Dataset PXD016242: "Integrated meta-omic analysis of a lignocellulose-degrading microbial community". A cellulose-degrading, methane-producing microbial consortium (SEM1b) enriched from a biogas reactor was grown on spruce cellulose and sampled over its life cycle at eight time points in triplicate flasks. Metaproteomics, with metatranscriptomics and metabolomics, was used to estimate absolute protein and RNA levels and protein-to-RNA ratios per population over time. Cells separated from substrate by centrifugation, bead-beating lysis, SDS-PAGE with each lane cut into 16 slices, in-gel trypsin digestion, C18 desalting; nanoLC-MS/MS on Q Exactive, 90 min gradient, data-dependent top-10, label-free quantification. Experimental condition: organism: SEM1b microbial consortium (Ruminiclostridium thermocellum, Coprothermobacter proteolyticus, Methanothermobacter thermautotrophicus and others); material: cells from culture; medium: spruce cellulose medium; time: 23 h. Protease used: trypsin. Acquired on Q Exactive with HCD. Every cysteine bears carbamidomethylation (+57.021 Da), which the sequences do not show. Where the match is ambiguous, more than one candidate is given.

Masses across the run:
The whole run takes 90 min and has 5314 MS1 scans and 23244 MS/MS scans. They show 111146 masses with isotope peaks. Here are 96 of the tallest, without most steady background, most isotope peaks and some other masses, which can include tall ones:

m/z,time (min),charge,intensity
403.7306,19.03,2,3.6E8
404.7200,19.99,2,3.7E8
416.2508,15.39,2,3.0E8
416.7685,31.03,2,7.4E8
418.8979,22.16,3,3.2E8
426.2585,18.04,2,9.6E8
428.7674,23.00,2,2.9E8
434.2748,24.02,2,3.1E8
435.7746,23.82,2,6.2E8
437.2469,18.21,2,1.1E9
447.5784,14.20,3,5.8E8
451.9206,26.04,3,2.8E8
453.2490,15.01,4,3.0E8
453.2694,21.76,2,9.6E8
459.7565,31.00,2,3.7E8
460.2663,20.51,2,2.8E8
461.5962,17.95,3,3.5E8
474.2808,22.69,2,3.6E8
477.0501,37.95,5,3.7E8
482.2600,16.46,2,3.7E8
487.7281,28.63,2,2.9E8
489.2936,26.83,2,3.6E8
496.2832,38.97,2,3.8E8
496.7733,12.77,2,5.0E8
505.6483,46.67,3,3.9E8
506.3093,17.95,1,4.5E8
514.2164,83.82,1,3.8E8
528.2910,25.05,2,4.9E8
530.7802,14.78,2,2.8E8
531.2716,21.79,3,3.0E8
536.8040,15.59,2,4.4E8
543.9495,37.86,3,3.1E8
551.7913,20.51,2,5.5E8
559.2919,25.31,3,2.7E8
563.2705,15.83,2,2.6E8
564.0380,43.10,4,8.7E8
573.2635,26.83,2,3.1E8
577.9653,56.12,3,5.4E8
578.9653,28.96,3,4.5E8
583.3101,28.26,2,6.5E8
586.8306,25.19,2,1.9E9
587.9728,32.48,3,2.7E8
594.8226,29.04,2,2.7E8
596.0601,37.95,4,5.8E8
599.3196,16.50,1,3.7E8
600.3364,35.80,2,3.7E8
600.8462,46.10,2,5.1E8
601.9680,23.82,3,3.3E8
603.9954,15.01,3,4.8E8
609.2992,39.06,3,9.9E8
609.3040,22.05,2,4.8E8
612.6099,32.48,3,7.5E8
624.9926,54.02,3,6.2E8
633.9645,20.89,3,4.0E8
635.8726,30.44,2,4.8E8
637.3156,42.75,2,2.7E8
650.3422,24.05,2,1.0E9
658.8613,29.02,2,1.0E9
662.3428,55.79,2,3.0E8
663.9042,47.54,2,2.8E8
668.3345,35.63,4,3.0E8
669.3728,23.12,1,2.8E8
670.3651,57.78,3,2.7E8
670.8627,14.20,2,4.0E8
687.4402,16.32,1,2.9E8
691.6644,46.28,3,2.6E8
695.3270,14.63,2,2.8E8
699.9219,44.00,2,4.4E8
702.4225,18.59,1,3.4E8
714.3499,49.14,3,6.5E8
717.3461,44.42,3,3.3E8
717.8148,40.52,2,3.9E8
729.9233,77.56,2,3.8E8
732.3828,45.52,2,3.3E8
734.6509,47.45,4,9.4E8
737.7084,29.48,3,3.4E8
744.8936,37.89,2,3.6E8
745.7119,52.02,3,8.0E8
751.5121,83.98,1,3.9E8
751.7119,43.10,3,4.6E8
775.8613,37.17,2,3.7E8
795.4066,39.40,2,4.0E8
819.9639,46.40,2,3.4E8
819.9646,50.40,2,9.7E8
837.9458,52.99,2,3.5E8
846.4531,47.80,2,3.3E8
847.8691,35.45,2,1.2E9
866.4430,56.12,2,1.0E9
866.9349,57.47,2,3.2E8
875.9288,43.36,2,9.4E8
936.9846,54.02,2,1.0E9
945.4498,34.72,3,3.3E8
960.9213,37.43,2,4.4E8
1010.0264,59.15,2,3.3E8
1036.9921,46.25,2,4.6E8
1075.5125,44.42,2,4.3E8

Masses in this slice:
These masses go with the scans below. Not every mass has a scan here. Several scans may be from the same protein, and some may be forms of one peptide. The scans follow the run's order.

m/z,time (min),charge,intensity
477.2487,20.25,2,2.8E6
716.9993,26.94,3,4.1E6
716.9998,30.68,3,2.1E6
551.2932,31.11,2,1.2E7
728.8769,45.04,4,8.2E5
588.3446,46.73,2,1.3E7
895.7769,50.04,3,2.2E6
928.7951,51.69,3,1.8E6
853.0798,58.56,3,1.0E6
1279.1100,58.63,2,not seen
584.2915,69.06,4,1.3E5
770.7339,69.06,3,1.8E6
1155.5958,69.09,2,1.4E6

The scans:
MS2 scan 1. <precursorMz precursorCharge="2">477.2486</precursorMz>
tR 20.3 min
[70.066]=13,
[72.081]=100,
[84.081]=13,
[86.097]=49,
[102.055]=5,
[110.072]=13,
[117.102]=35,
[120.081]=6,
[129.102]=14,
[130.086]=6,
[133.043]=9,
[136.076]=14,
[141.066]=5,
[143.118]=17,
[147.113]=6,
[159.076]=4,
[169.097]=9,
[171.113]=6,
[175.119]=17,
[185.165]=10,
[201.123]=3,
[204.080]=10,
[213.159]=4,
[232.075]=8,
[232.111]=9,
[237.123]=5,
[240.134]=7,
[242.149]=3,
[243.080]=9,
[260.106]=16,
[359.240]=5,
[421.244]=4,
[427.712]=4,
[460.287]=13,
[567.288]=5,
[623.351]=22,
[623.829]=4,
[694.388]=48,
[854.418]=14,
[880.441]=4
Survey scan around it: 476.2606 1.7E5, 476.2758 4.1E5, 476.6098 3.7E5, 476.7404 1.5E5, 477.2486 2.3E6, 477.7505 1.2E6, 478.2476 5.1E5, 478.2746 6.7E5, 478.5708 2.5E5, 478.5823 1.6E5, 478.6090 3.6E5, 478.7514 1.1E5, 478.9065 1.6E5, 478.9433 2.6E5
Leading candidate: VCAYTALR [firm]
Protein: M18 family aminopeptidase (Cthe_0726, A3DDD2, Acetivibrio thermocellus)
Labelled peaks: 72.081 (Imm-V), 86.097 (Imm-L/I), 133.043 (Imm-C(cam)), 136.076 (Imm-Y), 175.119 (y(1)), 204.080 (internal CA-CO), 232.075 (internal CA), 232.111 (a(2)), 260.106 (b(2)), 359.240 (y(3)), 427.712 (y(7)^2+), 460.287 (y(4)), 623.351 (y(5)), 694.388 (y(6)), 854.418 (y(7))

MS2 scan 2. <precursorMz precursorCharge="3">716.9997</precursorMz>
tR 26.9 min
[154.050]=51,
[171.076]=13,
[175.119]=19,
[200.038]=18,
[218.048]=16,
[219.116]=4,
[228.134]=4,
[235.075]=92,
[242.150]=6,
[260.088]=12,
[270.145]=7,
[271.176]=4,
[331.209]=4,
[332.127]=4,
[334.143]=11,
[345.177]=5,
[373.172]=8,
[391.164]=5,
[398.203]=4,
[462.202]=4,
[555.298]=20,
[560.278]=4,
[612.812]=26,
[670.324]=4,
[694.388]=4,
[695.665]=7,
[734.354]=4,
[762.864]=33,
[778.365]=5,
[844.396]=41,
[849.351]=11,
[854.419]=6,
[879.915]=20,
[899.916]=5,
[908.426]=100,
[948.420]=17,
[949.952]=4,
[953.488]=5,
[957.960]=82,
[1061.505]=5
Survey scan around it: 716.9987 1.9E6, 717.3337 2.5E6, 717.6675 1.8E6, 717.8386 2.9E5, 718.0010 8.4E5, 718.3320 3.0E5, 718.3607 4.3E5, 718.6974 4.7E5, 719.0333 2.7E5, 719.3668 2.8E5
Compared with scan 1, the neutral mass is about 1195.49 Da heavier. The peaks in common include scan 1's y(1), y(6) and y(7).
Leading candidate: SM(+15.99)VGAYGQDDRVCAYTALR [firm]
Protein: M18 family aminopeptidase (Cthe_0726, A3DDD2, Acetivibrio thermocellus)
Labelled peaks: 171.076 (b(2)-CH4SO), 175.119 (y(1)), 228.134 (internal VGA), 235.075 (b(2)), 270.145 (b(3)-CH4SO), 271.176 (y(2)-NH3), 334.143 (b(3)), 391.164 (b(4)), 398.203 (b(5)-CH4SO), 462.202 (b(5)), 555.298 (y(9)^2+), 612.812 (y(10)^2+), 670.324 (y(11)^2+), 694.388 (y(6)), 695.665 (precursor-CH4SO^3+), 734.354 (y(12)^2+), 762.864 (y(13)^2+), 844.396 (y(14)^2+), 854.419 (y(7)), 879.915 (y(15)^2+), 899.916 (y(16)-NH3^2+), 908.426 (y(16)^2+), 953.488 (y(8)), 957.960 (y(17)^2+)

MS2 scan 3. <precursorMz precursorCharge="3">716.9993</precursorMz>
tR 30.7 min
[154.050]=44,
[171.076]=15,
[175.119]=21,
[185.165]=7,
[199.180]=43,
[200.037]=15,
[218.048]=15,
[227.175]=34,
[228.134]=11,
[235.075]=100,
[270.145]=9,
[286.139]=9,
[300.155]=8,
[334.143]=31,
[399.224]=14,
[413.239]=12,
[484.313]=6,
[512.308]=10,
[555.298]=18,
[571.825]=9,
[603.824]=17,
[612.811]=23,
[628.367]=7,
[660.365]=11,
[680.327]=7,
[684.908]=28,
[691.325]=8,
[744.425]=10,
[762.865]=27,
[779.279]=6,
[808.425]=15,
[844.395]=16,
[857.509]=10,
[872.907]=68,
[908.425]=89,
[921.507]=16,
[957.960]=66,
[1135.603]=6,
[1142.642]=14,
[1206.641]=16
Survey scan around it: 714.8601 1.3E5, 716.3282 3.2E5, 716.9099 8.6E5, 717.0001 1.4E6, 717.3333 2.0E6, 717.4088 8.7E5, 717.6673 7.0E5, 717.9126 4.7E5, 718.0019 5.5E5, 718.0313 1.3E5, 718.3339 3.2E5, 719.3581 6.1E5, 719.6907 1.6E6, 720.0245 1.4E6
The same precursor as scan 2, but 4 min later. Recurring here: scan 2's b(3), y(1), y(9)^2+, y(10)^2+, y(13)^2+, y(14)^2+, y(16)^2+ and y(17)^2+.
Leading candidate: SM(+15.99)VGAYGQDDRVCAYTALR [good]
Protein: M18 family aminopeptidase (Cthe_0726, A3DDD2, Acetivibrio thermocellus)
Labelled peaks: 171.076 (b(2)-CH4SO), 175.119 (y(1)), 228.134 (internal VGA), 235.075 (b(2)), 270.145 (b(3)-CH4SO), 334.143 (b(3)), 555.298 (y(9)^2+), 612.811 (y(10)^2+), 762.865 (y(13)^2+), 844.395 (y(14)^2+), 908.425 (y(16)^2+), 957.960 (y(17)^2+)
Probable second peptide in the scan: ILADVIKETM(+15.99)GVK (2+, m/z 716.91): 227.175 (b(2)), 413.239 (b(4)), 512.308 (b(5)), 680.327 (y(6)), 808.425 (y(7)), 921.507 (y(8)), 1135.603 (y(10)), 1206.641 (y(11))

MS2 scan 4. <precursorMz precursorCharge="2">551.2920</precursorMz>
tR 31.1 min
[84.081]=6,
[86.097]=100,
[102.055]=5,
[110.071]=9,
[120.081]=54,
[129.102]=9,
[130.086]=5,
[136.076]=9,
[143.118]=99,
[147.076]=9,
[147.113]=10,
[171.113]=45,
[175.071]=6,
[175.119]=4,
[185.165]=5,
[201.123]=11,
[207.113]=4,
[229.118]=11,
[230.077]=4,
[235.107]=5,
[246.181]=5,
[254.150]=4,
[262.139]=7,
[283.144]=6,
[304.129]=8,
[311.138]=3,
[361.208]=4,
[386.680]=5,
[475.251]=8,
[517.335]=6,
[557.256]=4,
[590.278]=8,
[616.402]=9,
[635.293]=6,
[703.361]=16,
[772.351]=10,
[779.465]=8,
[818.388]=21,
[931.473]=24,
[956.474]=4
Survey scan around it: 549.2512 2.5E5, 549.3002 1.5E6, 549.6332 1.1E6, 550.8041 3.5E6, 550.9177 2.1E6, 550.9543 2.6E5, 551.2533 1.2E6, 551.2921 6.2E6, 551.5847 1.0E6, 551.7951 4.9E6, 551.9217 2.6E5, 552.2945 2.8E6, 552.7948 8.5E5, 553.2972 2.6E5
Leading candidate: AVLDLDNVDK [firm]
Protein: M18 family aminopeptidase (Cthe_0726, A3DDD2, Acetivibrio thermocellus)
Labelled peaks: 84.081 (Imm-K-NH3), 86.097 (Imm-L/I), 129.102 (y(1)-H2O), 130.086 (y(1)-NH3), 143.118 (a(2)), 147.113 (y(1)), 171.113 (b(2)), 201.123 (internal LD-CO), 229.118 (internal LD), 230.077 (internal DN), 262.139 (y(2)), 361.208 (y(3)), 475.251 (y(4)), 590.278 (y(5)), 703.361 (y(6)), 818.388 (y(7)), 931.473 (y(8))

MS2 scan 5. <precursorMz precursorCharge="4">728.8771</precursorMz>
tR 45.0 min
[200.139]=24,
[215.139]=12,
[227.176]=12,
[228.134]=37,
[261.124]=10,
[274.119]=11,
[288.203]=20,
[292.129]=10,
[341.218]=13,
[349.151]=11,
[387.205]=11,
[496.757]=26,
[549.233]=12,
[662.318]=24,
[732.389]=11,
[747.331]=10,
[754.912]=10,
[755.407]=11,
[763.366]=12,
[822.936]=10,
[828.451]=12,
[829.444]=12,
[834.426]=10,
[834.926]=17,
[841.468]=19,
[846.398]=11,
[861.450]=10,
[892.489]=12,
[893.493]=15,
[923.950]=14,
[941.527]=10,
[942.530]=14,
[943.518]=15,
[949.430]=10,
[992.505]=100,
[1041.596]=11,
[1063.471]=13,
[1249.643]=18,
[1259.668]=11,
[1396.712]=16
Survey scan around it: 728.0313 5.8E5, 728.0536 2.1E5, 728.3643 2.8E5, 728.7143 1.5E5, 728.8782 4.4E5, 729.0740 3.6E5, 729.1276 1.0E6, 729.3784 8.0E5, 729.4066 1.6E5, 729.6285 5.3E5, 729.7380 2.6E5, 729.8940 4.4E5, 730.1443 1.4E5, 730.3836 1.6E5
Leading candidate: KM(+15.99)SEGITGENLNILFGSIPYNDEKVK [good]
Protein: M18 family aminopeptidase (Cthe_0726, A3DDD2, Acetivibrio thermocellus)
Labelled peaks: 274.119 (internal FGS-H2O), 292.129 (internal FGS), 341.218 (internal LNI), 496.757 (y(8)^2+), 549.233 (b(5)), 662.318 (b(6)), 732.389 (y(6)), 747.331 (internal PYNDEK), 755.407 (y(13)^2+), 763.366 (b(7)), 949.430 (b(9)), 992.505 (y(8)), 1063.471 (b(10)), 1249.643 (y(11)), 1396.712 (y(12))

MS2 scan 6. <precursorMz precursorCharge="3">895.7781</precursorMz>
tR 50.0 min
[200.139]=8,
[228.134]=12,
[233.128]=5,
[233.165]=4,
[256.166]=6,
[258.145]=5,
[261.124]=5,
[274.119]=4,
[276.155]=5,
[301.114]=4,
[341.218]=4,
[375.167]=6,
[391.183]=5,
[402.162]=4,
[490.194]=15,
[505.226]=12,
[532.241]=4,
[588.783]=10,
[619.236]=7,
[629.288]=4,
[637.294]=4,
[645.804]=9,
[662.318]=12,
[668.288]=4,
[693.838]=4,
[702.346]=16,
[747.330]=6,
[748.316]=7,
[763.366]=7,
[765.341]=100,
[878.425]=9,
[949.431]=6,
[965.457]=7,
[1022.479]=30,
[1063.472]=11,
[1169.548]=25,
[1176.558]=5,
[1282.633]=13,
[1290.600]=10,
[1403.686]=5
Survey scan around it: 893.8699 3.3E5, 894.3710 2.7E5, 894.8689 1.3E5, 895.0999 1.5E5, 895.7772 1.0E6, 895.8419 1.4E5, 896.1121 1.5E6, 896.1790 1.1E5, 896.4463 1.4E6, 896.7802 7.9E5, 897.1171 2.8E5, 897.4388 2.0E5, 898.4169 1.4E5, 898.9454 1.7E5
Against scan 5, the neutral mass is about 227.17 Da lighter. Shared peaks include that scan's b(6), b(7), b(9) and b(10). Shifted by that mass: scan 5's y(6) to 505.226 (y(4) here), y(8) to 765.341 (y(6) here), y(11) to 1022.479 (y(9) here), y(12) to 1169.548 (y(10) here).
Leading candidate: KM(+15.99)SEGITGENLNILFGSIPYNDEK [firm]
Protein: M18 family aminopeptidase (Cthe_0726, A3DDD2, Acetivibrio thermocellus)
Labelled peaks: 200.139 (internal NL-CO), 228.134 (internal NL), 233.128 (internal PY-CO), 258.145 (y(2)-H2O), 261.124 (internal PY), 276.155 (y(2)), 301.114 (internal GEN), 341.218 (internal LNI), 375.167 (internal PYN), 391.183 (y(3)), 402.162 (internal TGEN), 490.194 (internal PYND), 505.226 (y(4)), 532.241 (b(10)^2+), 588.783 (b(11)^2+), 619.236 (internal PYNDE), 637.294 (b(12)-NH3^2+), 645.804 (b(12)^2+), 662.318 (b(6)), 668.288 (y(5)), 693.838 (b(13)-NH3^2+), 702.346 (b(13)^2+), 747.330 (y(6)-H2O), 748.316 (y(6)-NH3), 763.366 (b(7)), 765.341 (y(6)), 878.425 (y(7)), 949.431 (b(9)), 965.457 (y(8)), 1022.479 (y(9)), 1063.472 (b(10)), 1169.548 (y(10)), 1176.558 (b(11)), 1282.633 (y(11)), 1290.600 (b(12)), 1403.686 (b(13))

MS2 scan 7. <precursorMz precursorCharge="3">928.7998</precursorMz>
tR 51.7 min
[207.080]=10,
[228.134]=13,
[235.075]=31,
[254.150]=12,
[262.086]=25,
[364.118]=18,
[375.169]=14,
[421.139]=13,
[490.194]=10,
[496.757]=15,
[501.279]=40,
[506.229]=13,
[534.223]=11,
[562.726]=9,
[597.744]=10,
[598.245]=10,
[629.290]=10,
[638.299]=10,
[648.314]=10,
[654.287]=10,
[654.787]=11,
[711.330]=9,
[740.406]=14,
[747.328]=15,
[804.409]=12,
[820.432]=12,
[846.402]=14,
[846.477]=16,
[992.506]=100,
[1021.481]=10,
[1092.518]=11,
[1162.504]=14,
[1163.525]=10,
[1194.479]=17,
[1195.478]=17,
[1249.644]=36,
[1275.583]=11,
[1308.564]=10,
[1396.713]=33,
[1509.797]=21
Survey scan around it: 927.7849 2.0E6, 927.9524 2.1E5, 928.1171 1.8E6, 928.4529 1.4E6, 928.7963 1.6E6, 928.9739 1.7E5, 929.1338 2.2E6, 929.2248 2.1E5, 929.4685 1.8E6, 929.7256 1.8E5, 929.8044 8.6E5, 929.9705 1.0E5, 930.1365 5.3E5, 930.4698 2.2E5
Against scan 5, the neutral mass is about 128.10 Da lighter. Recurring here: scan 5's y(8), y(8)^2+, y(11) and y(12). Moved by the same mass: scan 5's b(5) to 421.139 (b(4) here), b(6) to 534.223 (b(5) here).
Leading candidate: M(+15.99)SEGITGENLNILFGSIPYNDEKVK [good]
Protein: M18 family aminopeptidase (Cthe_0726, A3DDD2, Acetivibrio thermocellus)
Labelled peaks: 207.080 (a(2)), 228.134 (internal NL), 235.075 (b(2)), 364.118 (b(3)), 375.169 (internal PYN), 421.139 (b(4)), 490.194 (internal PYND), 496.757 (y(8)^2+), 506.229 (a(5)), 534.223 (b(5)), 747.328 (internal PYNDEK), 992.506 (y(8)), 1162.504 (b(11)), 1249.644 (y(11)), 1275.583 (b(12)), 1396.713 (y(12)), 1509.797 (y(13))

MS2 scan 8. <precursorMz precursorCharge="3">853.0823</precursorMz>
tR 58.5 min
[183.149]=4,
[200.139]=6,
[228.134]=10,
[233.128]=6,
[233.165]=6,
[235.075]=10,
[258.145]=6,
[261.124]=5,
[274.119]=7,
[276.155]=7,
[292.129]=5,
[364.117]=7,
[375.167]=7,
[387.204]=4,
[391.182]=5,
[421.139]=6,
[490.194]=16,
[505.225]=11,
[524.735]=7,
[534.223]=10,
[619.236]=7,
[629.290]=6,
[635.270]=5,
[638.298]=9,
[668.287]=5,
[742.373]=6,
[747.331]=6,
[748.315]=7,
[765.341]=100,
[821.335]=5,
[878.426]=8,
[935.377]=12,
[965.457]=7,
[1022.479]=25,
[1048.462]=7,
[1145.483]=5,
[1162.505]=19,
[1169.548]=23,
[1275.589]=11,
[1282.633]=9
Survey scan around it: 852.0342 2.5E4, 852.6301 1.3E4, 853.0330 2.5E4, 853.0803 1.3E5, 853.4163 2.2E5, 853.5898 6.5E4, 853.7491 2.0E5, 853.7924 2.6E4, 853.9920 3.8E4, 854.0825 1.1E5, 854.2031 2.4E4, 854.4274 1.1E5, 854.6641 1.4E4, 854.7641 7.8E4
Compared with scan 6, the neutral mass is about 128.09 Da lighter. Shared peaks include that scan's y(4), y(5), y(6), y(7), y(8), y(9), y(10) and y(11). Moved by the same mass: that scan's b(6) to 534.223 (b(5) here), b(7) to 635.270 (b(6) here), b(9) to 821.335 (b(8) here), b(10) to 935.377 (b(9) here), b(11) to 1048.462 (b(10) here).
Leading candidate: M(+15.99)SEGITGENLNILFGSIPYNDEK [firm]
Protein: M18 family aminopeptidase (Cthe_0726, A3DDD2, Acetivibrio thermocellus)
Labelled peaks: 200.139 (internal NL-CO), 228.134 (internal NL), 233.128 (internal PY-CO), 235.075 (b(2)), 258.145 (y(2)-H2O), 261.124 (internal PY), 274.119 (internal FGS-H2O), 276.155 (y(2)), 292.129 (internal FGS), 364.117 (b(3)), 375.167 (internal PYN), 391.182 (y(3)), 421.139 (b(4)), 490.194 (internal PYND), 505.225 (y(4)), 534.223 (b(5)), 619.236 (internal PYNDE), 635.270 (b(6)), 668.287 (y(5)), 747.331 (y(6)-H2O), 748.315 (y(6)-NH3), 765.341 (y(6)), 821.335 (b(8)), 878.426 (y(7)), 935.377 (b(9)), 965.457 (y(8)), 1022.479 (y(9)), 1048.462 (b(10)), 1145.483 (b(11)-NH3), 1162.505 (b(11)), 1169.548 (y(10)), 1275.589 (b(12)), 1282.633 (y(11))

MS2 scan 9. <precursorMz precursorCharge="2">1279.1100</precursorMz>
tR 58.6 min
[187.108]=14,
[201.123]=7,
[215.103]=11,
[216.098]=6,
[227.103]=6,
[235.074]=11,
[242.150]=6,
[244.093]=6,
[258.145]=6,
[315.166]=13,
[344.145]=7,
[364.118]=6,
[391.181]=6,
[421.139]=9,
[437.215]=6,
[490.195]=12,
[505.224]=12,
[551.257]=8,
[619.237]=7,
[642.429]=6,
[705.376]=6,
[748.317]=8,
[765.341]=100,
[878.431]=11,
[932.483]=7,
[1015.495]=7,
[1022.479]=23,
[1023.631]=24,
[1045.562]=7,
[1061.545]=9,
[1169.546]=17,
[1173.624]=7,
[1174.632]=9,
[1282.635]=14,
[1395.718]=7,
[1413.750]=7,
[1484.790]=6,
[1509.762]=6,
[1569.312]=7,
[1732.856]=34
Same neutral mass as scan 8, in a different charge state and at about the same time. Recurring here: scan 8's b(4), y(3), y(4), y(6), y(7), y(9), y(10) and y(11).
Leading candidate: M(+15.99)SEGITGENLNILFGSIPYNDEK [firm]
Protein: M18 family aminopeptidase (Cthe_0726, A3DDD2, Acetivibrio thermocellus)
Labelled peaks: 201.123 (internal SI), 216.098 (internal EN-CO), 235.074 (b(2)), 244.093 (internal EN), 258.145 (y(2)-H2O), 364.118 (b(3)), 391.181 (y(3)), 421.139 (b(4)), 490.195 (internal PYND), 505.224 (y(4)), 619.237 (internal PYNDE), 748.317 (y(6)-NH3), 765.341 (y(6)), 878.431 (y(7)), 1022.479 (y(9)), 1169.546 (y(10)), 1282.635 (y(11)), 1395.718 (y(12)), 1509.762 (y(13))

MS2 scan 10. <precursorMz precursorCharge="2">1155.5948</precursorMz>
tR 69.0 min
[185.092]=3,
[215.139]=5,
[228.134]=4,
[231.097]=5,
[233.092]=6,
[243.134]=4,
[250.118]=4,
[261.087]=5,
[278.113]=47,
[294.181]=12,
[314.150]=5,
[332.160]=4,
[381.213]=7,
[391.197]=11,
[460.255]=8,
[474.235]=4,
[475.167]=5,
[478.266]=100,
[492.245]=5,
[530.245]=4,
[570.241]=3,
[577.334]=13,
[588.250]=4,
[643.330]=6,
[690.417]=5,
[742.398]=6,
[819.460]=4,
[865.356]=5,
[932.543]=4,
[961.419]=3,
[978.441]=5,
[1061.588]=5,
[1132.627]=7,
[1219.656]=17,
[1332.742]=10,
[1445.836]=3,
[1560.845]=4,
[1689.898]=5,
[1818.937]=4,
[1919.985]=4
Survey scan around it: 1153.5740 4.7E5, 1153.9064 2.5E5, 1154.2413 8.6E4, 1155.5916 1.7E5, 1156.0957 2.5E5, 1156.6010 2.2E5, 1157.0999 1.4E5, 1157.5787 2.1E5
Leading candidate: YNITEEDLLSAELELVPSFK [firm]
Protein: M18 family aminopeptidase (Cthe_0726, A3DDD2, Acetivibrio thermocellus)
Labelled peaks: 185.092 (internal PS), 215.139 (internal IT), 228.134 (internal NI), 231.097 (internal TE), 243.134 (internal EL), 250.118 (a(2)), 261.087 (b(2)-NH3), 278.113 (b(2)), 294.181 (y(2)), 314.150 (internal PSF-H2O), 332.160 (internal PSF), 381.213 (y(3)), 391.197 (b(3)), 460.255 (y(4)-H2O), 474.235 (b(4)-H2O), 475.167 (internal TEED), 478.266 (y(4)), 492.245 (b(4)), 577.334 (y(5)), 690.417 (y(6)), 819.460 (y(7)), 865.356 (b(7)), 932.543 (y(8)), 961.419 (b(8)-NH3), 978.441 (b(8)), 1061.588 (y(9)), 1132.627 (y(10)), 1219.656 (y(11)), 1332.742 (y(12)), 1445.836 (y(13)), 1560.845 (y(14)), 1689.898 (y(15)), 1818.937 (y(16)), 1919.985 (y(17))

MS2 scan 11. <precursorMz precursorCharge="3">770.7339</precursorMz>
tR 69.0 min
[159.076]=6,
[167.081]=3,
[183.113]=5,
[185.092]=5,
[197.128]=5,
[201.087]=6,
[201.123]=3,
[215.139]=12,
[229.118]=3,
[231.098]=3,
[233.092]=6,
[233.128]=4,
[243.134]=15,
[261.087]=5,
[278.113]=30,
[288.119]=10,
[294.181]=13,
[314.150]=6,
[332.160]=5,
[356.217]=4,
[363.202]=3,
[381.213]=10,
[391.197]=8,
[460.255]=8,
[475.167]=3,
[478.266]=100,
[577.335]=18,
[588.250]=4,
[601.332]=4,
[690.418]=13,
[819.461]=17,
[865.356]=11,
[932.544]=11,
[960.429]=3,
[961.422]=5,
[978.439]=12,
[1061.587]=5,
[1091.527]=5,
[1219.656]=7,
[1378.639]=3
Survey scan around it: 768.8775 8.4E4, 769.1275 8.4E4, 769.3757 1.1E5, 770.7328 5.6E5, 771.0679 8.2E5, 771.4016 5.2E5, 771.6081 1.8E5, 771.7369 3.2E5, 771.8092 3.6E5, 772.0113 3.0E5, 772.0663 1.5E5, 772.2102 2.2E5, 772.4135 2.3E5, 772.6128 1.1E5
Same neutral mass as scan 10, at another charge and at about the same time. Shared peaks include scan 10's y(3), y(4), y(5), y(6), y(7), y(8), y(9) and y(11).
Leading candidate: YNITEEDLLSAELELVPSFK [firm]
Protein: M18 family aminopeptidase (Cthe_0726, A3DDD2, Acetivibrio thermocellus)
Labelled peaks: 159.076 (internal SA), 167.081 (internal PS-H2O), 183.113 (internal LS-H2O), 185.092 (internal PS), 197.128 (internal VP), 201.087 (internal AE), 201.123 (internal LS), 215.139 (internal IT), 229.118 (internal DL), 231.098 (internal TE), 243.134 (internal EL), 261.087 (b(2)-NH3), 278.113 (b(2)), 288.119 (internal SAE), 294.181 (y(2)), 314.150 (internal PSF-H2O), 332.160 (internal PSF), 356.217 (internal LEL), 363.202 (a(3)), 381.213 (y(3)), 391.197 (b(3)), 460.255 (y(4)-H2O), 475.167 (internal TEED), 478.266 (y(4)), 577.335 (y(5)), 601.332 (y(11)-H2O^2+), 690.418 (y(6)), 819.461 (y(7)), 865.356 (b(7)), 932.544 (y(8)), 960.429 (b(8)-H2O), 961.422 (b(8)-NH3), 978.439 (b(8)), 1061.587 (y(9)), 1091.527 (b(9)), 1219.656 (y(11)), 1378.639 (b(12))

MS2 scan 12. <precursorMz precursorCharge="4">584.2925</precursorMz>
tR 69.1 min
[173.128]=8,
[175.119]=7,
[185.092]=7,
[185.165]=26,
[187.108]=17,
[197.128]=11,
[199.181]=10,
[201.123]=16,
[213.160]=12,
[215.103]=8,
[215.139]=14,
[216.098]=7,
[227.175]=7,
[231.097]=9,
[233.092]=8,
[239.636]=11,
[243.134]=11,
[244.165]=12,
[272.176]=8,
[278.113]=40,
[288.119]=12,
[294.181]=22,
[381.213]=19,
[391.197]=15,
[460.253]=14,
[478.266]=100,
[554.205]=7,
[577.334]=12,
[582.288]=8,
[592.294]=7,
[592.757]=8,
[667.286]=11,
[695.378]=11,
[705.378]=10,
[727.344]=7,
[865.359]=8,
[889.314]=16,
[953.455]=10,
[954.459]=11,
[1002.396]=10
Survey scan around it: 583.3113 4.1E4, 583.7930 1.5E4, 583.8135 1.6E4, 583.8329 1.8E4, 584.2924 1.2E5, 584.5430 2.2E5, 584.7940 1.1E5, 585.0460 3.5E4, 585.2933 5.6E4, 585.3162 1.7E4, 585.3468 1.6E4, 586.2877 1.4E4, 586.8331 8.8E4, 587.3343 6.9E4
Leading candidate: YNITEEDLLSAELELVPSFK, carrying an aluminium ion in place of three protons (+23.958 Da) at an undetermined site [tentative]
Protein: M18 family aminopeptidase (Cthe_0726, A3DDD2, Acetivibrio thermocellus), if the peptide is right
Labelled peaks: 173.128 (internal LS-CO), 185.092 (internal PS), 185.165 (internal LV-CO), 197.128 (internal VP), 199.181 (internal LL-CO), 201.123 (internal LS), 213.160 (internal LV), 215.139 (internal IT), 227.175 (internal LL), 231.097 (internal TE), 239.636 (y(4)^2+), 243.134 (internal EL), 278.113 (b(2)), 288.119 (internal SAE), 294.181 (y(2)), 381.213 (y(3)), 391.197 (b(3)), 460.253 (y(4)-H2O), 478.266 (y(4)), 577.334 (y(5)), 889.314 (b(7)), 1002.396 (b(8))

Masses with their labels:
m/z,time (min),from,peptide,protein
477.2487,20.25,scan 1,VCAYTALR,M18 family aminopeptidase (A3DDD2)
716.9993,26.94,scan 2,SM(+15.99)VGAYGQDDRVCAYTALR,M18 family aminopeptidase (A3DDD2)
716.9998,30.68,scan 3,SM(+15.99)VGAYGQDDRVCAYTALR,M18 family aminopeptidase (A3DDD2)
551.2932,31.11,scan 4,AVLDLDNVDK,M18 family aminopeptidase (A3DDD2)
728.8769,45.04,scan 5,KM(+15.99)SEGITGENLNILFGSIPYNDEKVK,M18 family aminopeptidase (A3DDD2)
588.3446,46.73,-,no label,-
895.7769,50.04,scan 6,KM(+15.99)SEGITGENLNILFGSIPYNDEK,M18 family aminopeptidase (A3DDD2)
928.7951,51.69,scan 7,M(+15.99)SEGITGENLNILFGSIPYNDEKVK,M18 family aminopeptidase (A3DDD2)
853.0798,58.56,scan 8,M(+15.99)SEGITGENLNILFGSIPYNDEK,M18 family aminopeptidase (A3DDD2)
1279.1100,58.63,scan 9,M(+15.99)SEGITGENLNILFGSIPYNDEK,M18 family aminopeptidase (A3DDD2)
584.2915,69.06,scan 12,"YNITEEDLLSAELELVPSFK plus an aluminium ion in place of three protons (+23.958 Da), site not determined (only a guess)","M18 family aminopeptidase (A3DDD2), if the peptide is right"
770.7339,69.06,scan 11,YNITEEDLLSAELELVPSFK,M18 family aminopeptidase (A3DDD2)
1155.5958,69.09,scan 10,YNITEEDLLSAELELVPSFK,M18 family aminopeptidase (A3DDD2)

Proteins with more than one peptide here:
- Scans 1, 2, 3, 4, 5, 6, 7, 8, 9, 10 and 11: 8 peptides of M18 family aminopeptidase (Cthe_0726, A3DDD2, Acetivibrio thermocellus). These scans cover residues 221-246, 261-280 and 289-317 of its 500 residues. Scan 12 may belong here too.